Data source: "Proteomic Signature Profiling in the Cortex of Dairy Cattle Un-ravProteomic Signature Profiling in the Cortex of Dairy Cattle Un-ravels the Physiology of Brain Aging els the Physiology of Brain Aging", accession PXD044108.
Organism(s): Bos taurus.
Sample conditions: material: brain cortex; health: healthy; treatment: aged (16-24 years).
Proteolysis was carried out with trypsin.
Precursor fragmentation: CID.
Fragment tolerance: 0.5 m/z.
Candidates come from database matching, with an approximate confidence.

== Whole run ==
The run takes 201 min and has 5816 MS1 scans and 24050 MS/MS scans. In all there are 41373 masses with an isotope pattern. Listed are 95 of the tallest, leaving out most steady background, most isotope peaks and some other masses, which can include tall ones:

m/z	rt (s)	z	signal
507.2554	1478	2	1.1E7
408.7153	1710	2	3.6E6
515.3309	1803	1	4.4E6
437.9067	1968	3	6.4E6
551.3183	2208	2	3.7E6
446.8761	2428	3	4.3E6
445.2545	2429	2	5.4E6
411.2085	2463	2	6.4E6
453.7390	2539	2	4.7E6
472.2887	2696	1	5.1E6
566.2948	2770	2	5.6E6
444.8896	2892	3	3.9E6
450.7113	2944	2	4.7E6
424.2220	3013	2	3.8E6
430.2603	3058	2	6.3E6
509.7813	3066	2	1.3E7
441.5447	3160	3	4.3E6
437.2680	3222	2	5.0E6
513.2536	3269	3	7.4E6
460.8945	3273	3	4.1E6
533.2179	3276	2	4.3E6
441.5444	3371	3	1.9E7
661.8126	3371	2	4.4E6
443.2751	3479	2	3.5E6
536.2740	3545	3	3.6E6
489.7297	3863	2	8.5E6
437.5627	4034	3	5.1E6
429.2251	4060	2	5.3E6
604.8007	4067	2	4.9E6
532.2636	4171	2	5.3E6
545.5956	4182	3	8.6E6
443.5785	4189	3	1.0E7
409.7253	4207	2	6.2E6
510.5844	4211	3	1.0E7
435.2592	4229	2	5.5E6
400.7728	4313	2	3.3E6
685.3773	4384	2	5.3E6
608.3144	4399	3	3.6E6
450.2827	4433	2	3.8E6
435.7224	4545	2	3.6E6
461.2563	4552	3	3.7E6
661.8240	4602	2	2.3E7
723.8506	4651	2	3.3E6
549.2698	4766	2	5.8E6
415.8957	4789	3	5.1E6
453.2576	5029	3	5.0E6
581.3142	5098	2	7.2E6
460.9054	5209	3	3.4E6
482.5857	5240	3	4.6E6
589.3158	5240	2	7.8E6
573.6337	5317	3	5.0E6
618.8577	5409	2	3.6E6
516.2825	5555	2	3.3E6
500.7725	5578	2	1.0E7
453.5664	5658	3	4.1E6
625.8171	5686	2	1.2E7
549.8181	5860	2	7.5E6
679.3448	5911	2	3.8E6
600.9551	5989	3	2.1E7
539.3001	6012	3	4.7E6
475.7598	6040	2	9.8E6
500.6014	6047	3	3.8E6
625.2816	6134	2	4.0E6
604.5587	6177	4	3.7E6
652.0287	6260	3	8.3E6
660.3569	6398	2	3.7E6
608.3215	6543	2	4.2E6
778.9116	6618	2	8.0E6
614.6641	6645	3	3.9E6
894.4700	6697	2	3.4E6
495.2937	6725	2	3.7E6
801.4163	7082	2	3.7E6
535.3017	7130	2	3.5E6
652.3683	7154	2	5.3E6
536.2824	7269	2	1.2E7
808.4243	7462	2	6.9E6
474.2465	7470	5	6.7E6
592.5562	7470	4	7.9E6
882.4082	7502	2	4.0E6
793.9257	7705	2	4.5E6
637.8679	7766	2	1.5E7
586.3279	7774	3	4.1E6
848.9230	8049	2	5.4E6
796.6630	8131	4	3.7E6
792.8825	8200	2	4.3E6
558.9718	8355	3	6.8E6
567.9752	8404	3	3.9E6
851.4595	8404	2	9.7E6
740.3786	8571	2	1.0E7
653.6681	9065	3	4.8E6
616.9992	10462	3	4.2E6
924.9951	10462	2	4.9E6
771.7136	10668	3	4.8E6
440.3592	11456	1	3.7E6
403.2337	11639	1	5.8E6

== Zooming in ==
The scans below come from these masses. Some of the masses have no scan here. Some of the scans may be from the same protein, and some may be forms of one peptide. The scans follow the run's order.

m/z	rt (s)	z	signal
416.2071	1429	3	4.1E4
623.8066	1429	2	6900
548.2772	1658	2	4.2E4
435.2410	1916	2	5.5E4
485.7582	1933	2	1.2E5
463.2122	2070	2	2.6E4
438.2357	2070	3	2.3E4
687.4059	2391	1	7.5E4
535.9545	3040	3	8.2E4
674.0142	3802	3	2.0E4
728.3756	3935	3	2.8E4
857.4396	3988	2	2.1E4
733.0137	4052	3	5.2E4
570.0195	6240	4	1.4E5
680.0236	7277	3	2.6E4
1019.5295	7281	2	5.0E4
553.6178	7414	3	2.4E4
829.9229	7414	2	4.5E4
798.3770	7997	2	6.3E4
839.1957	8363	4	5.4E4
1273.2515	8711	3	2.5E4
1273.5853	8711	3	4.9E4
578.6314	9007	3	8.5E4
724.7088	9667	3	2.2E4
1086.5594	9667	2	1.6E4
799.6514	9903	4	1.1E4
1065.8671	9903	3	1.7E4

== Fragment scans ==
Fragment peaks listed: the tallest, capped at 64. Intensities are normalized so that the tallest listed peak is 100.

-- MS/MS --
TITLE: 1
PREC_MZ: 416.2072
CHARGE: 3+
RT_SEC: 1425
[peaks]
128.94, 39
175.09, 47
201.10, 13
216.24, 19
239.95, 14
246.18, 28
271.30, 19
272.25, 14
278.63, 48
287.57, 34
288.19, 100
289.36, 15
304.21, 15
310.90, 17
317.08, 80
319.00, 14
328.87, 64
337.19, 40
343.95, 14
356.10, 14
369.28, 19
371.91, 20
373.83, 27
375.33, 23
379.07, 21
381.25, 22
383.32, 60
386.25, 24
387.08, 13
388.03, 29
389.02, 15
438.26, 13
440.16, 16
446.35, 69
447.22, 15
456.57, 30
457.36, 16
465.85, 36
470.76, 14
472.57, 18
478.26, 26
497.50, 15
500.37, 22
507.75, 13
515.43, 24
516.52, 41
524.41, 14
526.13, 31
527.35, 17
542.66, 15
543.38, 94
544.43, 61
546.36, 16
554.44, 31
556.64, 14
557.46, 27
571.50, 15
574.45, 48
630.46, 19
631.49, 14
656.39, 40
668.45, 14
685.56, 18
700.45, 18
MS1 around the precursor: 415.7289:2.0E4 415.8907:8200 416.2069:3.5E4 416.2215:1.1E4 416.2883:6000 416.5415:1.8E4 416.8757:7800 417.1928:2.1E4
Rank 1: SKEQAEQEAAR, probability 99%
Source protein: Plectin (PLEC, A0A3Q1MRS3)
Annotation: 317.08 y3 or a3; 446.35 y4; 574.45 y5; 175.09 y1; 516.52 y9²⁺; 337.19 b6²⁺; 465.85 b8²⁺; 287.57 y5²⁺; 388.03 y7²⁺; 246.18 y2; 216.24 b2; 447.22 y4 isotope

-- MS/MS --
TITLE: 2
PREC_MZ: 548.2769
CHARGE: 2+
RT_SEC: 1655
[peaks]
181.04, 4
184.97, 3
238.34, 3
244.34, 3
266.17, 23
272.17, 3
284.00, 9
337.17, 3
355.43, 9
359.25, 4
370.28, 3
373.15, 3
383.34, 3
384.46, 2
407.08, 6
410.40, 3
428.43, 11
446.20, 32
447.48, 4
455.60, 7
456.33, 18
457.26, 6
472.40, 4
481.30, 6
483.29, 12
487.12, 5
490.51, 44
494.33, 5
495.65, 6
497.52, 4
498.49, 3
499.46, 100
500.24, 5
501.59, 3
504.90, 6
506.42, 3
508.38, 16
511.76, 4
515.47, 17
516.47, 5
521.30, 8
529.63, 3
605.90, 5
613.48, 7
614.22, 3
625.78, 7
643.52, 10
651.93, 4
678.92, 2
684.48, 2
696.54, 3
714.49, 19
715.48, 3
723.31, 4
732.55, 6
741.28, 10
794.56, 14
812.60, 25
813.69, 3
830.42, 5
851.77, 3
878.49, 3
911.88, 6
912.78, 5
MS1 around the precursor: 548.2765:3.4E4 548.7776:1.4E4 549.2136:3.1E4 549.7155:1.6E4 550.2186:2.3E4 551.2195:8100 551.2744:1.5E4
Rank 1: WPAKDSYTK, probability 95%
Source protein: Homologue of human Hr44 (hr44h, Q9GL34)
Annotation: 812.60 y7; 266.17 b2-H2O; 794.56 y7-H2O; 483.29 b4; 741.28 y6; 355.43 b3; 284.00 b2; 613.48 y5; 481.30 y4-NH3; 830.42 b7-H2O; 337.17 b3-H2O; 813.69 y7 isotope

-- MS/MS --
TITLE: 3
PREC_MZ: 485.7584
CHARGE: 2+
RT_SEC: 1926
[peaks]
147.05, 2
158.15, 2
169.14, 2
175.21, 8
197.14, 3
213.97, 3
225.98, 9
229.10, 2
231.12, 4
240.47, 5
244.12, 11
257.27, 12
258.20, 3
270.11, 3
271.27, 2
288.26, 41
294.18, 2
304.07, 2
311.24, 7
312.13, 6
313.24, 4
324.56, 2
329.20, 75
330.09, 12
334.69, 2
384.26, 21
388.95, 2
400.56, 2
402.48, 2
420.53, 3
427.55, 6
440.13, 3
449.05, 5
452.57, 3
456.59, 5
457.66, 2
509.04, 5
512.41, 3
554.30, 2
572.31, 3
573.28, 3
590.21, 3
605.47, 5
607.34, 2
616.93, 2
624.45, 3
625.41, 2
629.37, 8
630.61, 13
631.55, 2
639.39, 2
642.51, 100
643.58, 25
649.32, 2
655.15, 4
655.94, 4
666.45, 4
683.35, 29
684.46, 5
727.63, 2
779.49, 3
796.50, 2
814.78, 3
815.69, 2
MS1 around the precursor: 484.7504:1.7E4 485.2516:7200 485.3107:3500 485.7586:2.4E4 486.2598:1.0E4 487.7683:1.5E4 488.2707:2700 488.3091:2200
Rank 1: RGDPQELR, probability 99%
Source protein: Solute carrier family 25 member 12 (SLC25A12, A0AAA9SCC8)
Annotation: 642.51 y5; 329.20 b3; 288.26 y2; 683.35 b6; 643.58 y5 isotope; 175.21 y1; 311.24 b3-H2O; 684.46 b6 isotope; 624.45 y5-H2O; 779.49 b7-NH3; 197.14 b2-NH3; 554.30 b5; 158.15 y1-NH3

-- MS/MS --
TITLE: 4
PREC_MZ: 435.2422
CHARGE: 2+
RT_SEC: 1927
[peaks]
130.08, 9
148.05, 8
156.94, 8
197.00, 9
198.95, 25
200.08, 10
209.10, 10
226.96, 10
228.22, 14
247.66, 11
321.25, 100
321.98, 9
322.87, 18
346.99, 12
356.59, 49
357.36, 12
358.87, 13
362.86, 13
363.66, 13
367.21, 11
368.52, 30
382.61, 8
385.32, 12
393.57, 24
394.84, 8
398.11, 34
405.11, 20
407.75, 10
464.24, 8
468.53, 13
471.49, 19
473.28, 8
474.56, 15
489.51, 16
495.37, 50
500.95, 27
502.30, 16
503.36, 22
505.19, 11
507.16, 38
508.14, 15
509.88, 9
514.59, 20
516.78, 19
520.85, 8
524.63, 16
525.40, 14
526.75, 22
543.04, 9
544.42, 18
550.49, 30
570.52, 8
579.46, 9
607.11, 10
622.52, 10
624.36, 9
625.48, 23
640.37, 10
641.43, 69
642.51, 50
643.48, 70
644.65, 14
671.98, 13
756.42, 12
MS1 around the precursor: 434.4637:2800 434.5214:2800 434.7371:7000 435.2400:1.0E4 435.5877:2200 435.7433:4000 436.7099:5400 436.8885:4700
Rank 1: LLEEHTK, probability 95%
Source protein: B-cell receptor-associated protein (BCAP31, Q5E9F1)
Annotation: 643.48 y5; 356.59 b3; 514.59 y4; 644.65 y5 isotope; 385.32 y3; 622.52 b5

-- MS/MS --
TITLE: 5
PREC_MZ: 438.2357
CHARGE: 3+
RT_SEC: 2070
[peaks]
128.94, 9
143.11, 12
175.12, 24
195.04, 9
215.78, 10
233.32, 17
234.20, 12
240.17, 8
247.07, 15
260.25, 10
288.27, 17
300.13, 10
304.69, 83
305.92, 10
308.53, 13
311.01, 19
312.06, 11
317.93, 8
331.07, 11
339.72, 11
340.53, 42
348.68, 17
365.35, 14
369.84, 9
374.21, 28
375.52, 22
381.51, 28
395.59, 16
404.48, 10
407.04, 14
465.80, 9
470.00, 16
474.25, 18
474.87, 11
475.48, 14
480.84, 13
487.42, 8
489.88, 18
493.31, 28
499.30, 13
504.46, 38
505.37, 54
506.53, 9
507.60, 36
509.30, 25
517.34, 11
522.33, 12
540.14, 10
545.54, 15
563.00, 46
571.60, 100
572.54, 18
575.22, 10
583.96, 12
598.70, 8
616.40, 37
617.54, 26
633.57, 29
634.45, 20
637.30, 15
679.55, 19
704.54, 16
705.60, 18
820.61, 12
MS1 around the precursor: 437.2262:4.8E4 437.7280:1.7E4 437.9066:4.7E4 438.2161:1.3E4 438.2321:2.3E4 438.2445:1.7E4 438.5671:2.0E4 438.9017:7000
Rank 1: no confident match

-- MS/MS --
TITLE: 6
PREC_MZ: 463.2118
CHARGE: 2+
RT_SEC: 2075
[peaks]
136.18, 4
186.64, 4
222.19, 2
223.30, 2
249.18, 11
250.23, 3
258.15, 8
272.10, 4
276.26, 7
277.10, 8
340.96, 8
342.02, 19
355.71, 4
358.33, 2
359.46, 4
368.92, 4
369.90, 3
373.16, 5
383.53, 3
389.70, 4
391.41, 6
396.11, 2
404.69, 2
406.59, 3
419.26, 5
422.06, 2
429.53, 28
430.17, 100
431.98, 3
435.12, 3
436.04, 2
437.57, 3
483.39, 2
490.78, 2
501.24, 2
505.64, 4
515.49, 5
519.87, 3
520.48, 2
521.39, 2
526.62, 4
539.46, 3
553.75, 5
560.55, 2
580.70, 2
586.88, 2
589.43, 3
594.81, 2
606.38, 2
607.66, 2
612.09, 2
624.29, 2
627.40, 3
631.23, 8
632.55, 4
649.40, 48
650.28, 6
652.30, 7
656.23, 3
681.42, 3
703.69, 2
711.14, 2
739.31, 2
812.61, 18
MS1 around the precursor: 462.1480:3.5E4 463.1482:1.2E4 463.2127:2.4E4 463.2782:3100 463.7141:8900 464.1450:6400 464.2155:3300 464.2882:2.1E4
Rank 1: IYEEDEK, probability 98%
Source protein: Glyoxalase domain-containing protein 4 (GLOD4, A0AAF6DM94)
Annotation: 649.40 y5; 812.61 y6; 249.18 a2; 277.10 b2; 258.15 y2-H2O; 631.23 y5-H2O; 276.26 y2; 391.41 y3; 136.18 immonium Y; 520.48 y4

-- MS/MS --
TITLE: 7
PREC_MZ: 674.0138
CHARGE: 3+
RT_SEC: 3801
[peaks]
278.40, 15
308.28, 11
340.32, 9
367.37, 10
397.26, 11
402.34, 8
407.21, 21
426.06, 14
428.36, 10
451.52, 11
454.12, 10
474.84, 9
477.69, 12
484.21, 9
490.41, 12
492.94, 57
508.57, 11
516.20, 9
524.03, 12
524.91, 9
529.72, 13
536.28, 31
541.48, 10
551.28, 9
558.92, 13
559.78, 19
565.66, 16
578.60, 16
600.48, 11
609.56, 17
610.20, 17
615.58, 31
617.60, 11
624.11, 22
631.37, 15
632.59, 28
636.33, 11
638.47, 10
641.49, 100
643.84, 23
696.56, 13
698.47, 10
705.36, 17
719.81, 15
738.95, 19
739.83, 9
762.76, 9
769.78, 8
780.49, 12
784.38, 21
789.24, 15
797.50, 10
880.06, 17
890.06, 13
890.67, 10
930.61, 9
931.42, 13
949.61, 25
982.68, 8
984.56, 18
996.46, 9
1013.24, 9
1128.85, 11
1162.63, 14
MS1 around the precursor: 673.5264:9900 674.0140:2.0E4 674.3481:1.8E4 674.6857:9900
Rank 1: LSPQGQQPLSPQSGSPQQR, probability 90%
Source protein: Synapsin III (SYN3, A0A3Q1M8V8)
Annotation: 641.49 y12²⁺; 492.94 y9²⁺; 536.28 y10²⁺; 615.58 y5; 949.61 b9; 984.56 y9; 705.36 y13²⁺; 631.37 b12²⁺; 769.78 y14²⁺

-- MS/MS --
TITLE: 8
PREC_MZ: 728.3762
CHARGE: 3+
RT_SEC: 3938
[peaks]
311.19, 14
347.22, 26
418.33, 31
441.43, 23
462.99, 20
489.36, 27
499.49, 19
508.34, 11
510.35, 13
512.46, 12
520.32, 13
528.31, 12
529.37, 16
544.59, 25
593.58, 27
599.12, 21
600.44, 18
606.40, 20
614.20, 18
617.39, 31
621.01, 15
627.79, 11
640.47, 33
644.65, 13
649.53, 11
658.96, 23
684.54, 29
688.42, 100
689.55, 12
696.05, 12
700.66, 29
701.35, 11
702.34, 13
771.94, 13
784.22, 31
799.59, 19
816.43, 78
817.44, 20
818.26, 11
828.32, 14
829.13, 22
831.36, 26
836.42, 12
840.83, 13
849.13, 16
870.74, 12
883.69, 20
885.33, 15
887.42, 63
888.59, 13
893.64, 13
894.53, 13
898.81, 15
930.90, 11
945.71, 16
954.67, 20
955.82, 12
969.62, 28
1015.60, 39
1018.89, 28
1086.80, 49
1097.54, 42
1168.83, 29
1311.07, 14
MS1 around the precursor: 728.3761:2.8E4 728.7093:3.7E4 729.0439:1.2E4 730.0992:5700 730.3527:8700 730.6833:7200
Rank 1: LKQAAEEQAQAQAQAQAAAEK, probability 99%
Source protein: Plectin (PLEC, A0A3Q1MRS3)
Annotation: 688.42 y7; 816.43 y8; 887.42 y9; 1086.80 y11; 1097.54 b10; 1015.60 y10; 418.33 y4; 784.22 b15²⁺; 617.39 y6; 684.54 b13²⁺; 969.62 b9; 489.36 y5; 347.22 y3; 441.43 b4; 954.67 b19²⁺; 883.69 b17²⁺; 817.44 y8 isotope; 945.71 b19-H2O²⁺; 771.94 y15²⁺; 888.59 y9 isotope; 689.55 y7 isotope; 836.42 y16²⁺; 512.46 b5; 508.34 y10²⁺

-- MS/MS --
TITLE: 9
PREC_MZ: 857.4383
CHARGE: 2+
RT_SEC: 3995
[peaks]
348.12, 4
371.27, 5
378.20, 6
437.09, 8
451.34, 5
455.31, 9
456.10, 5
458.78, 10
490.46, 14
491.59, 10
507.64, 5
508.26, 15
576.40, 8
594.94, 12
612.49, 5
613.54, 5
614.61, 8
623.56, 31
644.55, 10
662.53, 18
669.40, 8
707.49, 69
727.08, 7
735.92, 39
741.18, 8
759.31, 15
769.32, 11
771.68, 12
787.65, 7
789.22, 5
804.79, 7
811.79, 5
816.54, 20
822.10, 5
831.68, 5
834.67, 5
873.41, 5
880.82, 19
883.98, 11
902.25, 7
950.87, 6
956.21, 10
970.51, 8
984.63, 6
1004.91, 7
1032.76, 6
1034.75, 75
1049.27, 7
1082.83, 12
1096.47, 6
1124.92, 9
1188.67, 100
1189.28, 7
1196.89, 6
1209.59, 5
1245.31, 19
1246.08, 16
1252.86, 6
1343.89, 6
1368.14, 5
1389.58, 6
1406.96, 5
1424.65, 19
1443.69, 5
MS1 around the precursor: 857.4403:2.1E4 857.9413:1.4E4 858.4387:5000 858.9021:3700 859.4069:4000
Rank 1: ATAGPAGPGPGPGGGPGSVPR, probability 99%
Source protein: Bassoon presynaptic cytomatrix protein (BSN, E1BMN9)
Annotation: 1188.67 y14; 1034.75 y12; 707.49 y17²⁺; 735.92 y18²⁺; 623.56 b8; 816.54 b11-H2O; 880.82 y10; 662.53 b9-H2O; 508.26 b7-H2O; 771.68 y19²⁺; 594.94 y14²⁺; 614.61 y15-H2O²⁺; 669.40 y7; 970.51 b13-H2O; 1343.89 b18; 822.10 y20²⁺; 612.49 y6; 834.67 b11; 451.34 b6-H2O; 371.27 y3

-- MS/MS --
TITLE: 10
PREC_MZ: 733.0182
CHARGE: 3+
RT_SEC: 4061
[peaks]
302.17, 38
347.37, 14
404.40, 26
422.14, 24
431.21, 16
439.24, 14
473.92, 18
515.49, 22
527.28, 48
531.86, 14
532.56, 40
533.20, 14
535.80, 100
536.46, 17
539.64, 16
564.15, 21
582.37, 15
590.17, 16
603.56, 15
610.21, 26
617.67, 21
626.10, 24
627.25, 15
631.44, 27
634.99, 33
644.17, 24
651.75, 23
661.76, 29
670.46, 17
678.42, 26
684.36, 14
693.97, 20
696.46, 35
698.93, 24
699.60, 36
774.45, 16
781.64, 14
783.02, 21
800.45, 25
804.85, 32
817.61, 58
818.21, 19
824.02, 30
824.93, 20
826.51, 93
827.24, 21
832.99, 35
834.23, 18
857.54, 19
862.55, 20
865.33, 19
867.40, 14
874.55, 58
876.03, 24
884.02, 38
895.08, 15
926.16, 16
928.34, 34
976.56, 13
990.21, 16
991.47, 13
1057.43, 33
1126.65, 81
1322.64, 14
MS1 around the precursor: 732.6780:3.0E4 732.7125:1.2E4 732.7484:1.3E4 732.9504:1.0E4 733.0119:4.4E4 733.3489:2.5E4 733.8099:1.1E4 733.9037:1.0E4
Rank 1: unidentified

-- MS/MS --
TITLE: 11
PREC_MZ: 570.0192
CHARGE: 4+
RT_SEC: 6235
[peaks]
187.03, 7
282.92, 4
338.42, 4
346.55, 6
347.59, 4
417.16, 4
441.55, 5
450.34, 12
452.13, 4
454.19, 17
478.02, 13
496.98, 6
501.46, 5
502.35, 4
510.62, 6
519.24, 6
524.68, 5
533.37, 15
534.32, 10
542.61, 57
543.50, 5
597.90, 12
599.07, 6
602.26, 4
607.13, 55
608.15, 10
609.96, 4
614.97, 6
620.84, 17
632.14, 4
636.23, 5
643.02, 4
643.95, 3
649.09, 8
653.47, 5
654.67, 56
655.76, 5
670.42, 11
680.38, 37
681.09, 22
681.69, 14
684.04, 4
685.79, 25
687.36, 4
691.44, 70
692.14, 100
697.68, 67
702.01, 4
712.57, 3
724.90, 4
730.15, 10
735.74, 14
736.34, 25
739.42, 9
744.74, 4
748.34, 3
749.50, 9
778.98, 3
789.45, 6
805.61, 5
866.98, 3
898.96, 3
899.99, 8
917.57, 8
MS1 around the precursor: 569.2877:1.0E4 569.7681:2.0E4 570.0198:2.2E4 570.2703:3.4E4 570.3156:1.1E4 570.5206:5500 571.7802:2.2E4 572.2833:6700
Rank 1: ADETKDEQFEEYVQNFKR selected as M+1, probability 75%; or ADETKDEQ[Deamidated]FEEYVQNFKR, probability 15%; or anything else, probability 10%
Source protein: Amphiphysin (AMPH, A0A3Q1MHL4)
Annotation for the leading candidate: 692.14 y5; 697.68 y16³⁺; 542.61 y8²⁺; 654.67 y15³⁺; 607.13 y9²⁺; 680.38 y10²⁺; 454.19 y10³⁺; 620.84 y14³⁺; 478.02 y7²⁺; 450.34 y3; 917.57 b8; 187.03 b2; 789.45 b7; 417.16 b4

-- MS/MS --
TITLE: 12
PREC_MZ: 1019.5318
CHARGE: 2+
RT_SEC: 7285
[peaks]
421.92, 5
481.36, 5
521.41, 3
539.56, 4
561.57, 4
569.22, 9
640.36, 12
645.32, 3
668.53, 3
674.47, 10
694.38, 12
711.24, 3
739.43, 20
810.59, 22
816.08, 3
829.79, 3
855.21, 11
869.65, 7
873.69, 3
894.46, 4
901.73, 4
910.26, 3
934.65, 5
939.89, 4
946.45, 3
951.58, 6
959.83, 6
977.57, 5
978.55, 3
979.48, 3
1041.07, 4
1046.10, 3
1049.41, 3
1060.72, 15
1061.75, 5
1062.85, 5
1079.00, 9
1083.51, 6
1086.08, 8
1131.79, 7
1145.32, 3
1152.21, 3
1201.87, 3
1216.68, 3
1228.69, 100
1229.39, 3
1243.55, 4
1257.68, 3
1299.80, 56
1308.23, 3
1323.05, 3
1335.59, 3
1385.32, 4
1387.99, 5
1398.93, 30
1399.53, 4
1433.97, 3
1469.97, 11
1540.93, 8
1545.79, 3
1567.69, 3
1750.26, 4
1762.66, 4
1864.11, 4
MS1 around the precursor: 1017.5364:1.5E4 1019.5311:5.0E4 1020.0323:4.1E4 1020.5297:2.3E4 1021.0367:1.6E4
Rank 1: AEEPAAAVAPATGLDLGLDTR, probability 99%
Source protein: Amphiphysin (AMPH, A0A3Q1MHL4)
Annotation: 1228.69 y12; 1299.80 y13; 1398.93 y14; 810.59 b9; 739.43 b8; 1060.72 y10; 640.36 b7; 855.21 y18²⁺; 1469.97 y15; 674.47 y6; 569.22 b6; 1540.93 y16; 1131.79 y11; 1864.11 b20; 561.57 y5

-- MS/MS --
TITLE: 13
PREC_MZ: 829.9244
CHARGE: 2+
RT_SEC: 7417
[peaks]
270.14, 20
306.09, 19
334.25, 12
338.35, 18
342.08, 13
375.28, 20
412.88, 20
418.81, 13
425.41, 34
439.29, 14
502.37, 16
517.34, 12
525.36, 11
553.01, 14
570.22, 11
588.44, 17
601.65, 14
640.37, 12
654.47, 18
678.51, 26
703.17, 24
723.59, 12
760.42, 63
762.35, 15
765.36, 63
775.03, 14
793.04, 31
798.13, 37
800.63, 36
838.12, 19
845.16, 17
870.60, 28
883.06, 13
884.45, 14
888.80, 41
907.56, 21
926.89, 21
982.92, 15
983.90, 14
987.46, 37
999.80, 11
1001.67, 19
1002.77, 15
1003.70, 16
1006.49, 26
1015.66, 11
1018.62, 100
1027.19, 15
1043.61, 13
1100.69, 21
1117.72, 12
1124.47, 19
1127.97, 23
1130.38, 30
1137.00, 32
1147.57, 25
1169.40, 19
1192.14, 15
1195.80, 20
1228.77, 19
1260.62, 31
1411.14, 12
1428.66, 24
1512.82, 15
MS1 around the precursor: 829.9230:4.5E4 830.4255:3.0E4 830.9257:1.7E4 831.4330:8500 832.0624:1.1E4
Rank 1: VDAILC[Carbamidomethyl]VAGGWAGGNAK, probability 85%; or anything else, probability 15%
Source protein: Dihydropteridine reductase (QDPR, Q3T0Z7)
Annotation: 760.42 y8; 987.46 y11; 1260.62 y13; 1147.57 y12; 1512.82 b16; 517.34 y6

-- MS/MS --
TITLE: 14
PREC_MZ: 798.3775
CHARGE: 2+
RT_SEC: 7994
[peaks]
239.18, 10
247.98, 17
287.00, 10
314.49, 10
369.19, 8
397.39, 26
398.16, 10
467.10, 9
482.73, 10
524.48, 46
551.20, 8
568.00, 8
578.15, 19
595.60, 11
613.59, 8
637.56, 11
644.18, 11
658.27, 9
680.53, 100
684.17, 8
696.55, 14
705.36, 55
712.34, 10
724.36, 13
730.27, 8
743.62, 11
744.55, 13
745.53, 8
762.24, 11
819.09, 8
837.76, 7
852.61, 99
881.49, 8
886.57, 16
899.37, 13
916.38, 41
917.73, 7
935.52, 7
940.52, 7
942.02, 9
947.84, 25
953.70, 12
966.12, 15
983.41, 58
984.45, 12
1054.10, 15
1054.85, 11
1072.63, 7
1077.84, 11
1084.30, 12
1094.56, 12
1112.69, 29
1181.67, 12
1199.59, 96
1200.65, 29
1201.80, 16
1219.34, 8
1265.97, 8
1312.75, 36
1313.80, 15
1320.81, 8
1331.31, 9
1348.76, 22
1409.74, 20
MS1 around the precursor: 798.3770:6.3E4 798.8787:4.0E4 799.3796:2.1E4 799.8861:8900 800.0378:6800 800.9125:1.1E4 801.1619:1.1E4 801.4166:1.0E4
Rank 1: WPLSEMGDGVFETK, probability 99%
Source protein: Glyoxalase domain-containing protein 4 (GLOD4, A0AAF6DM94)
Annotation: 680.53 y6; 852.61 y8; 1199.59 y11; 983.41 y9; 705.36 y13²⁺; 524.48 y4; 916.38 b8; 1312.75 y12; 1200.65 y11 isotope; 1112.69 y10; 397.39 b3; 1348.76 b12; 1409.74 y13; 1313.80 y12 isotope; 744.55 b6; 984.45 y9 isotope; 1094.56 y10-H2O; 1181.67 y11-H2O; 595.60 b5-H2O; 369.19 a3; 613.59 b5; 745.53 b6 isotope; 1072.63 b10

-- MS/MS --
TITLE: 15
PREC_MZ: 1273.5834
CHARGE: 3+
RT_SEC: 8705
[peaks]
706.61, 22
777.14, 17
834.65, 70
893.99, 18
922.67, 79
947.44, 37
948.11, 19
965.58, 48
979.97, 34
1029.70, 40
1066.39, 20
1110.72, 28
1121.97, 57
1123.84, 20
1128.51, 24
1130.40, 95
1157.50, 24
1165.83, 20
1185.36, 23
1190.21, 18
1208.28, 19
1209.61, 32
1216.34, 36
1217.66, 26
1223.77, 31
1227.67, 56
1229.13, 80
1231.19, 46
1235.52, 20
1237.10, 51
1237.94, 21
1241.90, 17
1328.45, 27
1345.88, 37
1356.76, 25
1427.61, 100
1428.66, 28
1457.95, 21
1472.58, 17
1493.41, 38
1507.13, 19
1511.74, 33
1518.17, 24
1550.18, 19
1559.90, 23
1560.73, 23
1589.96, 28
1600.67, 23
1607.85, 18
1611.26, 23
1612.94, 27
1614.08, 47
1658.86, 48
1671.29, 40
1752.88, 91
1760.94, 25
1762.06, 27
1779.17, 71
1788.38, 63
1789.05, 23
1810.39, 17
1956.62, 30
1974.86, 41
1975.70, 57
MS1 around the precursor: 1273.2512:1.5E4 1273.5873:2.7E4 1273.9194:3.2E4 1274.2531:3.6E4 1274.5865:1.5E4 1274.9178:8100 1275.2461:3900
Rank 1: SIQYTDAGEYVC[Carbamidomethyl]TASN[Deamidated]TIGQDSQSMYLEVQYAPK, probability 80%; or SIQYTDAGEYVC[Carbamidomethyl]TASNTIGQ[Deamidated]DSQSMYLEVQYAPK, probability 10%
Source protein: Neural cell adhesion molecule 1 (NCAM1, P31836)
Annotation for the leading candidate: 1427.61 y25²⁺ or b26-H2O²⁺; 1130.40 y20²⁺; 1752.88 b31²⁺; 922.67 y16²⁺; 834.65 y7; 1788.38 b32²⁺; 1227.67 b11; 1237.10 b23-H2O²⁺; 1658.86 y14; 965.58 b9; 1614.08 y29²⁺; 1029.70 y18²⁺; 1671.29 b30²⁺; 1493.41 b27²⁺; 947.44 y8; 1209.61 b11-H2O; 1110.72 y9; 1128.51 b10; 1560.73 b14 isotope; 1559.90 b14; 893.99 y15²⁺; 1241.90 y10

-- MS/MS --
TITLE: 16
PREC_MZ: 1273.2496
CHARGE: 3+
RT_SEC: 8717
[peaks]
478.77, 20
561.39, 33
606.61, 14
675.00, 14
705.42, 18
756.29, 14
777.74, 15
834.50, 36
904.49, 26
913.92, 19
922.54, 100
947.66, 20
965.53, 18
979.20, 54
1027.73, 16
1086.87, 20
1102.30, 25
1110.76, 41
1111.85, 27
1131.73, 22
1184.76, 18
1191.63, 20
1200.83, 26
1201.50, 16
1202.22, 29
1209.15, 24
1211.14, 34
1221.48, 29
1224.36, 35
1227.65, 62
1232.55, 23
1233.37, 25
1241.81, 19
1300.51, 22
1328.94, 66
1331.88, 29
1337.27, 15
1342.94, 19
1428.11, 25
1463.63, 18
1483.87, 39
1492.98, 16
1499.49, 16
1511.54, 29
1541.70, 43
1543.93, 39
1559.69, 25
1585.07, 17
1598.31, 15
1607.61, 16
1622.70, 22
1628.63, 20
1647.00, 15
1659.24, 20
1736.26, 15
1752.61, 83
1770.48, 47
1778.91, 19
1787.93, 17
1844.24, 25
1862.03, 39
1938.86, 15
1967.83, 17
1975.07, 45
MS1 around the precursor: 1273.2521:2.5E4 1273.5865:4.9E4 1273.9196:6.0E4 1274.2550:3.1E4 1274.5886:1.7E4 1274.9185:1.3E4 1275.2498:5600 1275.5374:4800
Rank 1: SIQYTDAGEYVC[Carbamidomethyl]TASNTIGQDSQSMYLEVQYAPK, probability 90%
Source protein: Neural cell adhesion molecule 1 (NCAM1, P31836)
Annotation: 922.54 b17-H2O²⁺ or y16²⁺; 1752.61 b31²⁺; 1328.94 y11; 1227.65 b11; 979.20 y17²⁺; 1975.07 b18; 1541.70 b14-H2O; 1110.76 y9; 1483.87 b27-H2O²⁺; 1862.03 b17; 1543.93 y13; 834.50 y7; 1511.54 y27-H2O²⁺; 1111.85 y9 isotope; 1559.69 b14; 1844.24 y16; 947.66 y8; 1086.87 y19²⁺; 1241.81 y10; 1778.91 b32-H2O²⁺; 705.42 y6; 965.53 b9; 1787.93 b32²⁺; 1492.98 b27²⁺; 1647.00 b15; 606.61 y5

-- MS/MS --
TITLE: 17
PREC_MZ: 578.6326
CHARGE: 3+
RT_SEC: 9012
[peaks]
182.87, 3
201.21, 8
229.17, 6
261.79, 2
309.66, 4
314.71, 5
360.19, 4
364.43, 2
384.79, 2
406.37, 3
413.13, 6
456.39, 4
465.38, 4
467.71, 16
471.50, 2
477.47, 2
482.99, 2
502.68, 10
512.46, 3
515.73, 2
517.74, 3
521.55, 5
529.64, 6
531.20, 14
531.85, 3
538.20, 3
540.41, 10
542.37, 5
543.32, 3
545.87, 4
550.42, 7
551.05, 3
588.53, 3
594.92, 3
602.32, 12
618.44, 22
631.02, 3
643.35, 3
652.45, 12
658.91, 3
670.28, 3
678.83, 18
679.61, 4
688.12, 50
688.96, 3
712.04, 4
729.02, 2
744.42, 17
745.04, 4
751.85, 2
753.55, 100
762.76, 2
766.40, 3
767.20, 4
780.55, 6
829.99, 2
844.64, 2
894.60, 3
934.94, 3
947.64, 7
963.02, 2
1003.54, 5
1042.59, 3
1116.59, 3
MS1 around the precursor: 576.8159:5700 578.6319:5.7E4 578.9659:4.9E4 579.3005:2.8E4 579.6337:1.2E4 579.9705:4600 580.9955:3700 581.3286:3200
Rank 1: DLMADLKSELSGDLAR, probability 99%
Source protein: Annexin A6 (ANXA6, P79134)
Annotation: 753.55 y14²⁺; 688.12 y13²⁺; 618.44 y6; 678.83 y13-H2O²⁺; 744.42 y14-H2O²⁺; 531.20 y5; 602.32 b11²⁺; 652.45 y12²⁺; 502.68 b9²⁺ or y14³⁺; 540.41 y15³⁺; 201.21 a2; 947.64 y9; 780.55 b15²⁺; 1003.54 b9; 360.19 b3; 456.39 y4-H2O; 594.92 y11²⁺; 631.02 b12²⁺; 1116.59 b10

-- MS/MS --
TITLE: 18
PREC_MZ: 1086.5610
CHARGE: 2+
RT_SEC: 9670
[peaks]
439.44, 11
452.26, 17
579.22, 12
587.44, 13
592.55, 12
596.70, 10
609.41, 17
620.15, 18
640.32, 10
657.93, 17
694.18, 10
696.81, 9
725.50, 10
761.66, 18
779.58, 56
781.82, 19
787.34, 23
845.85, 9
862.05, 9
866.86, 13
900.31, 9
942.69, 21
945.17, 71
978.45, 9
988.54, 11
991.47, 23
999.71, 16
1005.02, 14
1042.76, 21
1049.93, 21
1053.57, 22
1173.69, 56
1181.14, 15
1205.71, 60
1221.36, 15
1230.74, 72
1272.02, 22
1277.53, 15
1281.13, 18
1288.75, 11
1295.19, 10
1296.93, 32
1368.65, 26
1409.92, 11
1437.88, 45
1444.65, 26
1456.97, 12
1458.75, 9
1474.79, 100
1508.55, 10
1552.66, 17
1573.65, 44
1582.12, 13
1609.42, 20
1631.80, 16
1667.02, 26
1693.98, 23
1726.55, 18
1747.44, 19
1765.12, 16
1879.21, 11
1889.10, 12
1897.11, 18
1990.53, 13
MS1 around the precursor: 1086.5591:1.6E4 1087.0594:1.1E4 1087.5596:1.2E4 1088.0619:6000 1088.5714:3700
Rank 1: LGIPMSVLMGANIANEVADEK, probability 90%
Source protein: Glycerol-3-phosphate dehydrogenase [NAD(+)], cytoplasmic (GPD1, Q5EA88)
Annotation: 1474.79 y14; 1230.74 y12; 945.17 y18²⁺; 1173.69 y11; 1573.65 y15; 1368.65 b14; 1693.98 b17-NH3; 787.34 y7-NH3 or y15²⁺; 942.69 b9; 1897.11 b19; 999.71 b10; 1765.12 b18-NH3; 587.44 y11²⁺; 1889.10 y18; 988.54 y9

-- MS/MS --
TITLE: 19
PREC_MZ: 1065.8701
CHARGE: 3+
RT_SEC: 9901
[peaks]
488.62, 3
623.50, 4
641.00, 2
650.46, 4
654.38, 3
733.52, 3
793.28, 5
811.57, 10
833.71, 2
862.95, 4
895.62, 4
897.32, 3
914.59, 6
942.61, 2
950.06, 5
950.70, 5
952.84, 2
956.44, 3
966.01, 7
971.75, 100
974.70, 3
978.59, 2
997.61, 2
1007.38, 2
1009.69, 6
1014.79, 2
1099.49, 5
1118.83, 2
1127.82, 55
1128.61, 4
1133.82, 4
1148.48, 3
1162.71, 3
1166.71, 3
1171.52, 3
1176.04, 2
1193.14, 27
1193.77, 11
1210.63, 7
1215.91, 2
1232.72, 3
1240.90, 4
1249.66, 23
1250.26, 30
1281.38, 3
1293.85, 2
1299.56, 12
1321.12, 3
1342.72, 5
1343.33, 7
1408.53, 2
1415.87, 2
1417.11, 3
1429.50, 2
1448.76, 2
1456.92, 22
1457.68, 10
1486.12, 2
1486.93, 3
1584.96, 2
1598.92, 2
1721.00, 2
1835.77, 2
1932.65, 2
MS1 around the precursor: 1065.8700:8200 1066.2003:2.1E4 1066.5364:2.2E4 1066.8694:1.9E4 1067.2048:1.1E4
Rank 1: LGIPMSVLMGANIANEVADEKFC[Carbamidomethyl]ETTIGSK, probability 90%
Source protein: Glycerol-3-phosphate dehydrogenase [NAD(+)], cytoplasmic (GPD1, Q5EA88)
Annotation: 971.75 y27³⁺; 1127.82 y21²⁺; 1193.14 y22²⁺; 1249.66 y23²⁺; 1456.92 y27²⁺; 1299.56 y11 or y24²⁺; 811.57 b8; 950.06 y17²⁺; 1342.72 y25²⁺; 650.46 y11²⁺; 1166.71 b12-H2O; 942.61 b9; 1584.96 y14; 997.61 y18-H2O²⁺

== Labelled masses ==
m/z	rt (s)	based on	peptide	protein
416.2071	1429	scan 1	SKEQAEQEAAR	PLEC
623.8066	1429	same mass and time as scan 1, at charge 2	SKEQAEQEAAR	PLEC
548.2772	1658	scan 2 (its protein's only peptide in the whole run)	WPAKDSYTK	hr44h (rests on one peptide)
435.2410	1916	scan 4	LLEEHTK	BCAP31
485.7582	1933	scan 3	RGDPQELR	SLC25A12
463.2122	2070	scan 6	IYEEDEK	GLOD4
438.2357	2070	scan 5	unlabelled	-
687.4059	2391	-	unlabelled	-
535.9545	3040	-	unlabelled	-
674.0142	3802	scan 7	LSPQGQQPLSPQSGSPQQR	SYN3
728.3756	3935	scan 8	LKQAAEEQAQAQAQAQAAAEK	PLEC
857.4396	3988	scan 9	ATAGPAGPGPGPGGGPGSVPR	BSN
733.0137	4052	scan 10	unlabelled	-
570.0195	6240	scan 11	ADETKDEQFEEYVQNFKR selected as M+1 (uncertain)	AMPH
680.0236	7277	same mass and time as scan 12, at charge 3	AEEPAAAVAPATGLDLGLDTR	AMPH
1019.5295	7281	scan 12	AEEPAAAVAPATGLDLGLDTR	AMPH
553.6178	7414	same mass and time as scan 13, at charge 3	VDAILC[Carbamidomethyl]VAGGWAGGNAK	QDPR
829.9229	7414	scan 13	VDAILC[Carbamidomethyl]VAGGWAGGNAK	QDPR
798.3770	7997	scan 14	WPLSEMGDGVFETK	GLOD4
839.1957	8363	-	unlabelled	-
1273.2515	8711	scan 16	SIQYTDAGEYVC[Carbamidomethyl]TASNTIGQDSQSMYLEVQYAPK	NCAM1
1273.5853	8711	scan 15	SIQYTDAGEYVC[Carbamidomethyl]TASN[Deamidated]TIGQDSQSMYLEVQYAPK (site uncertain)	NCAM1
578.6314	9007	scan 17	DLMADLKSELSGDLAR	ANXA6
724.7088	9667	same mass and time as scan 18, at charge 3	LGIPMSVLMGANIANEVADEK	GPD1
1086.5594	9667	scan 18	LGIPMSVLMGANIANEVADEK	GPD1
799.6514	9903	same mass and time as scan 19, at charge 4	LGIPMSVLMGANIANEVADEKFC[Carbamidomethyl]ETTIGSK	GPD1
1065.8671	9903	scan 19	LGIPMSVLMGANIANEVADEKFC[Carbamidomethyl]ETTIGSK	GPD1

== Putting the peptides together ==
- Scans 1 and 8: 2 peptides of Plectin (PLEC, A0A3Q1MRS3). These scans cover residues 2128-2138 and 2284-2304 of its 4712 residues.
- Scans 6 and 14: 2 peptides of Glyoxalase domain-containing protein 4 (GLOD4, A0AAF6DM94). These scans cover residues 105-118 and 163-169 of its 339 residues.
- Scans 11 and 12: 2 peptides of Amphiphysin (AMPH, A0A3Q1MHL4). These scans cover residues 31-48 and 492-512 of its 742 residues.
- Scans 18 and 19: 2 peptides of Glycerol-3-phosphate dehydrogenase [NAD(+)], cytoplasmic (GPD1, Q5EA88). These scans cover residues 140-169 of its 349 residues.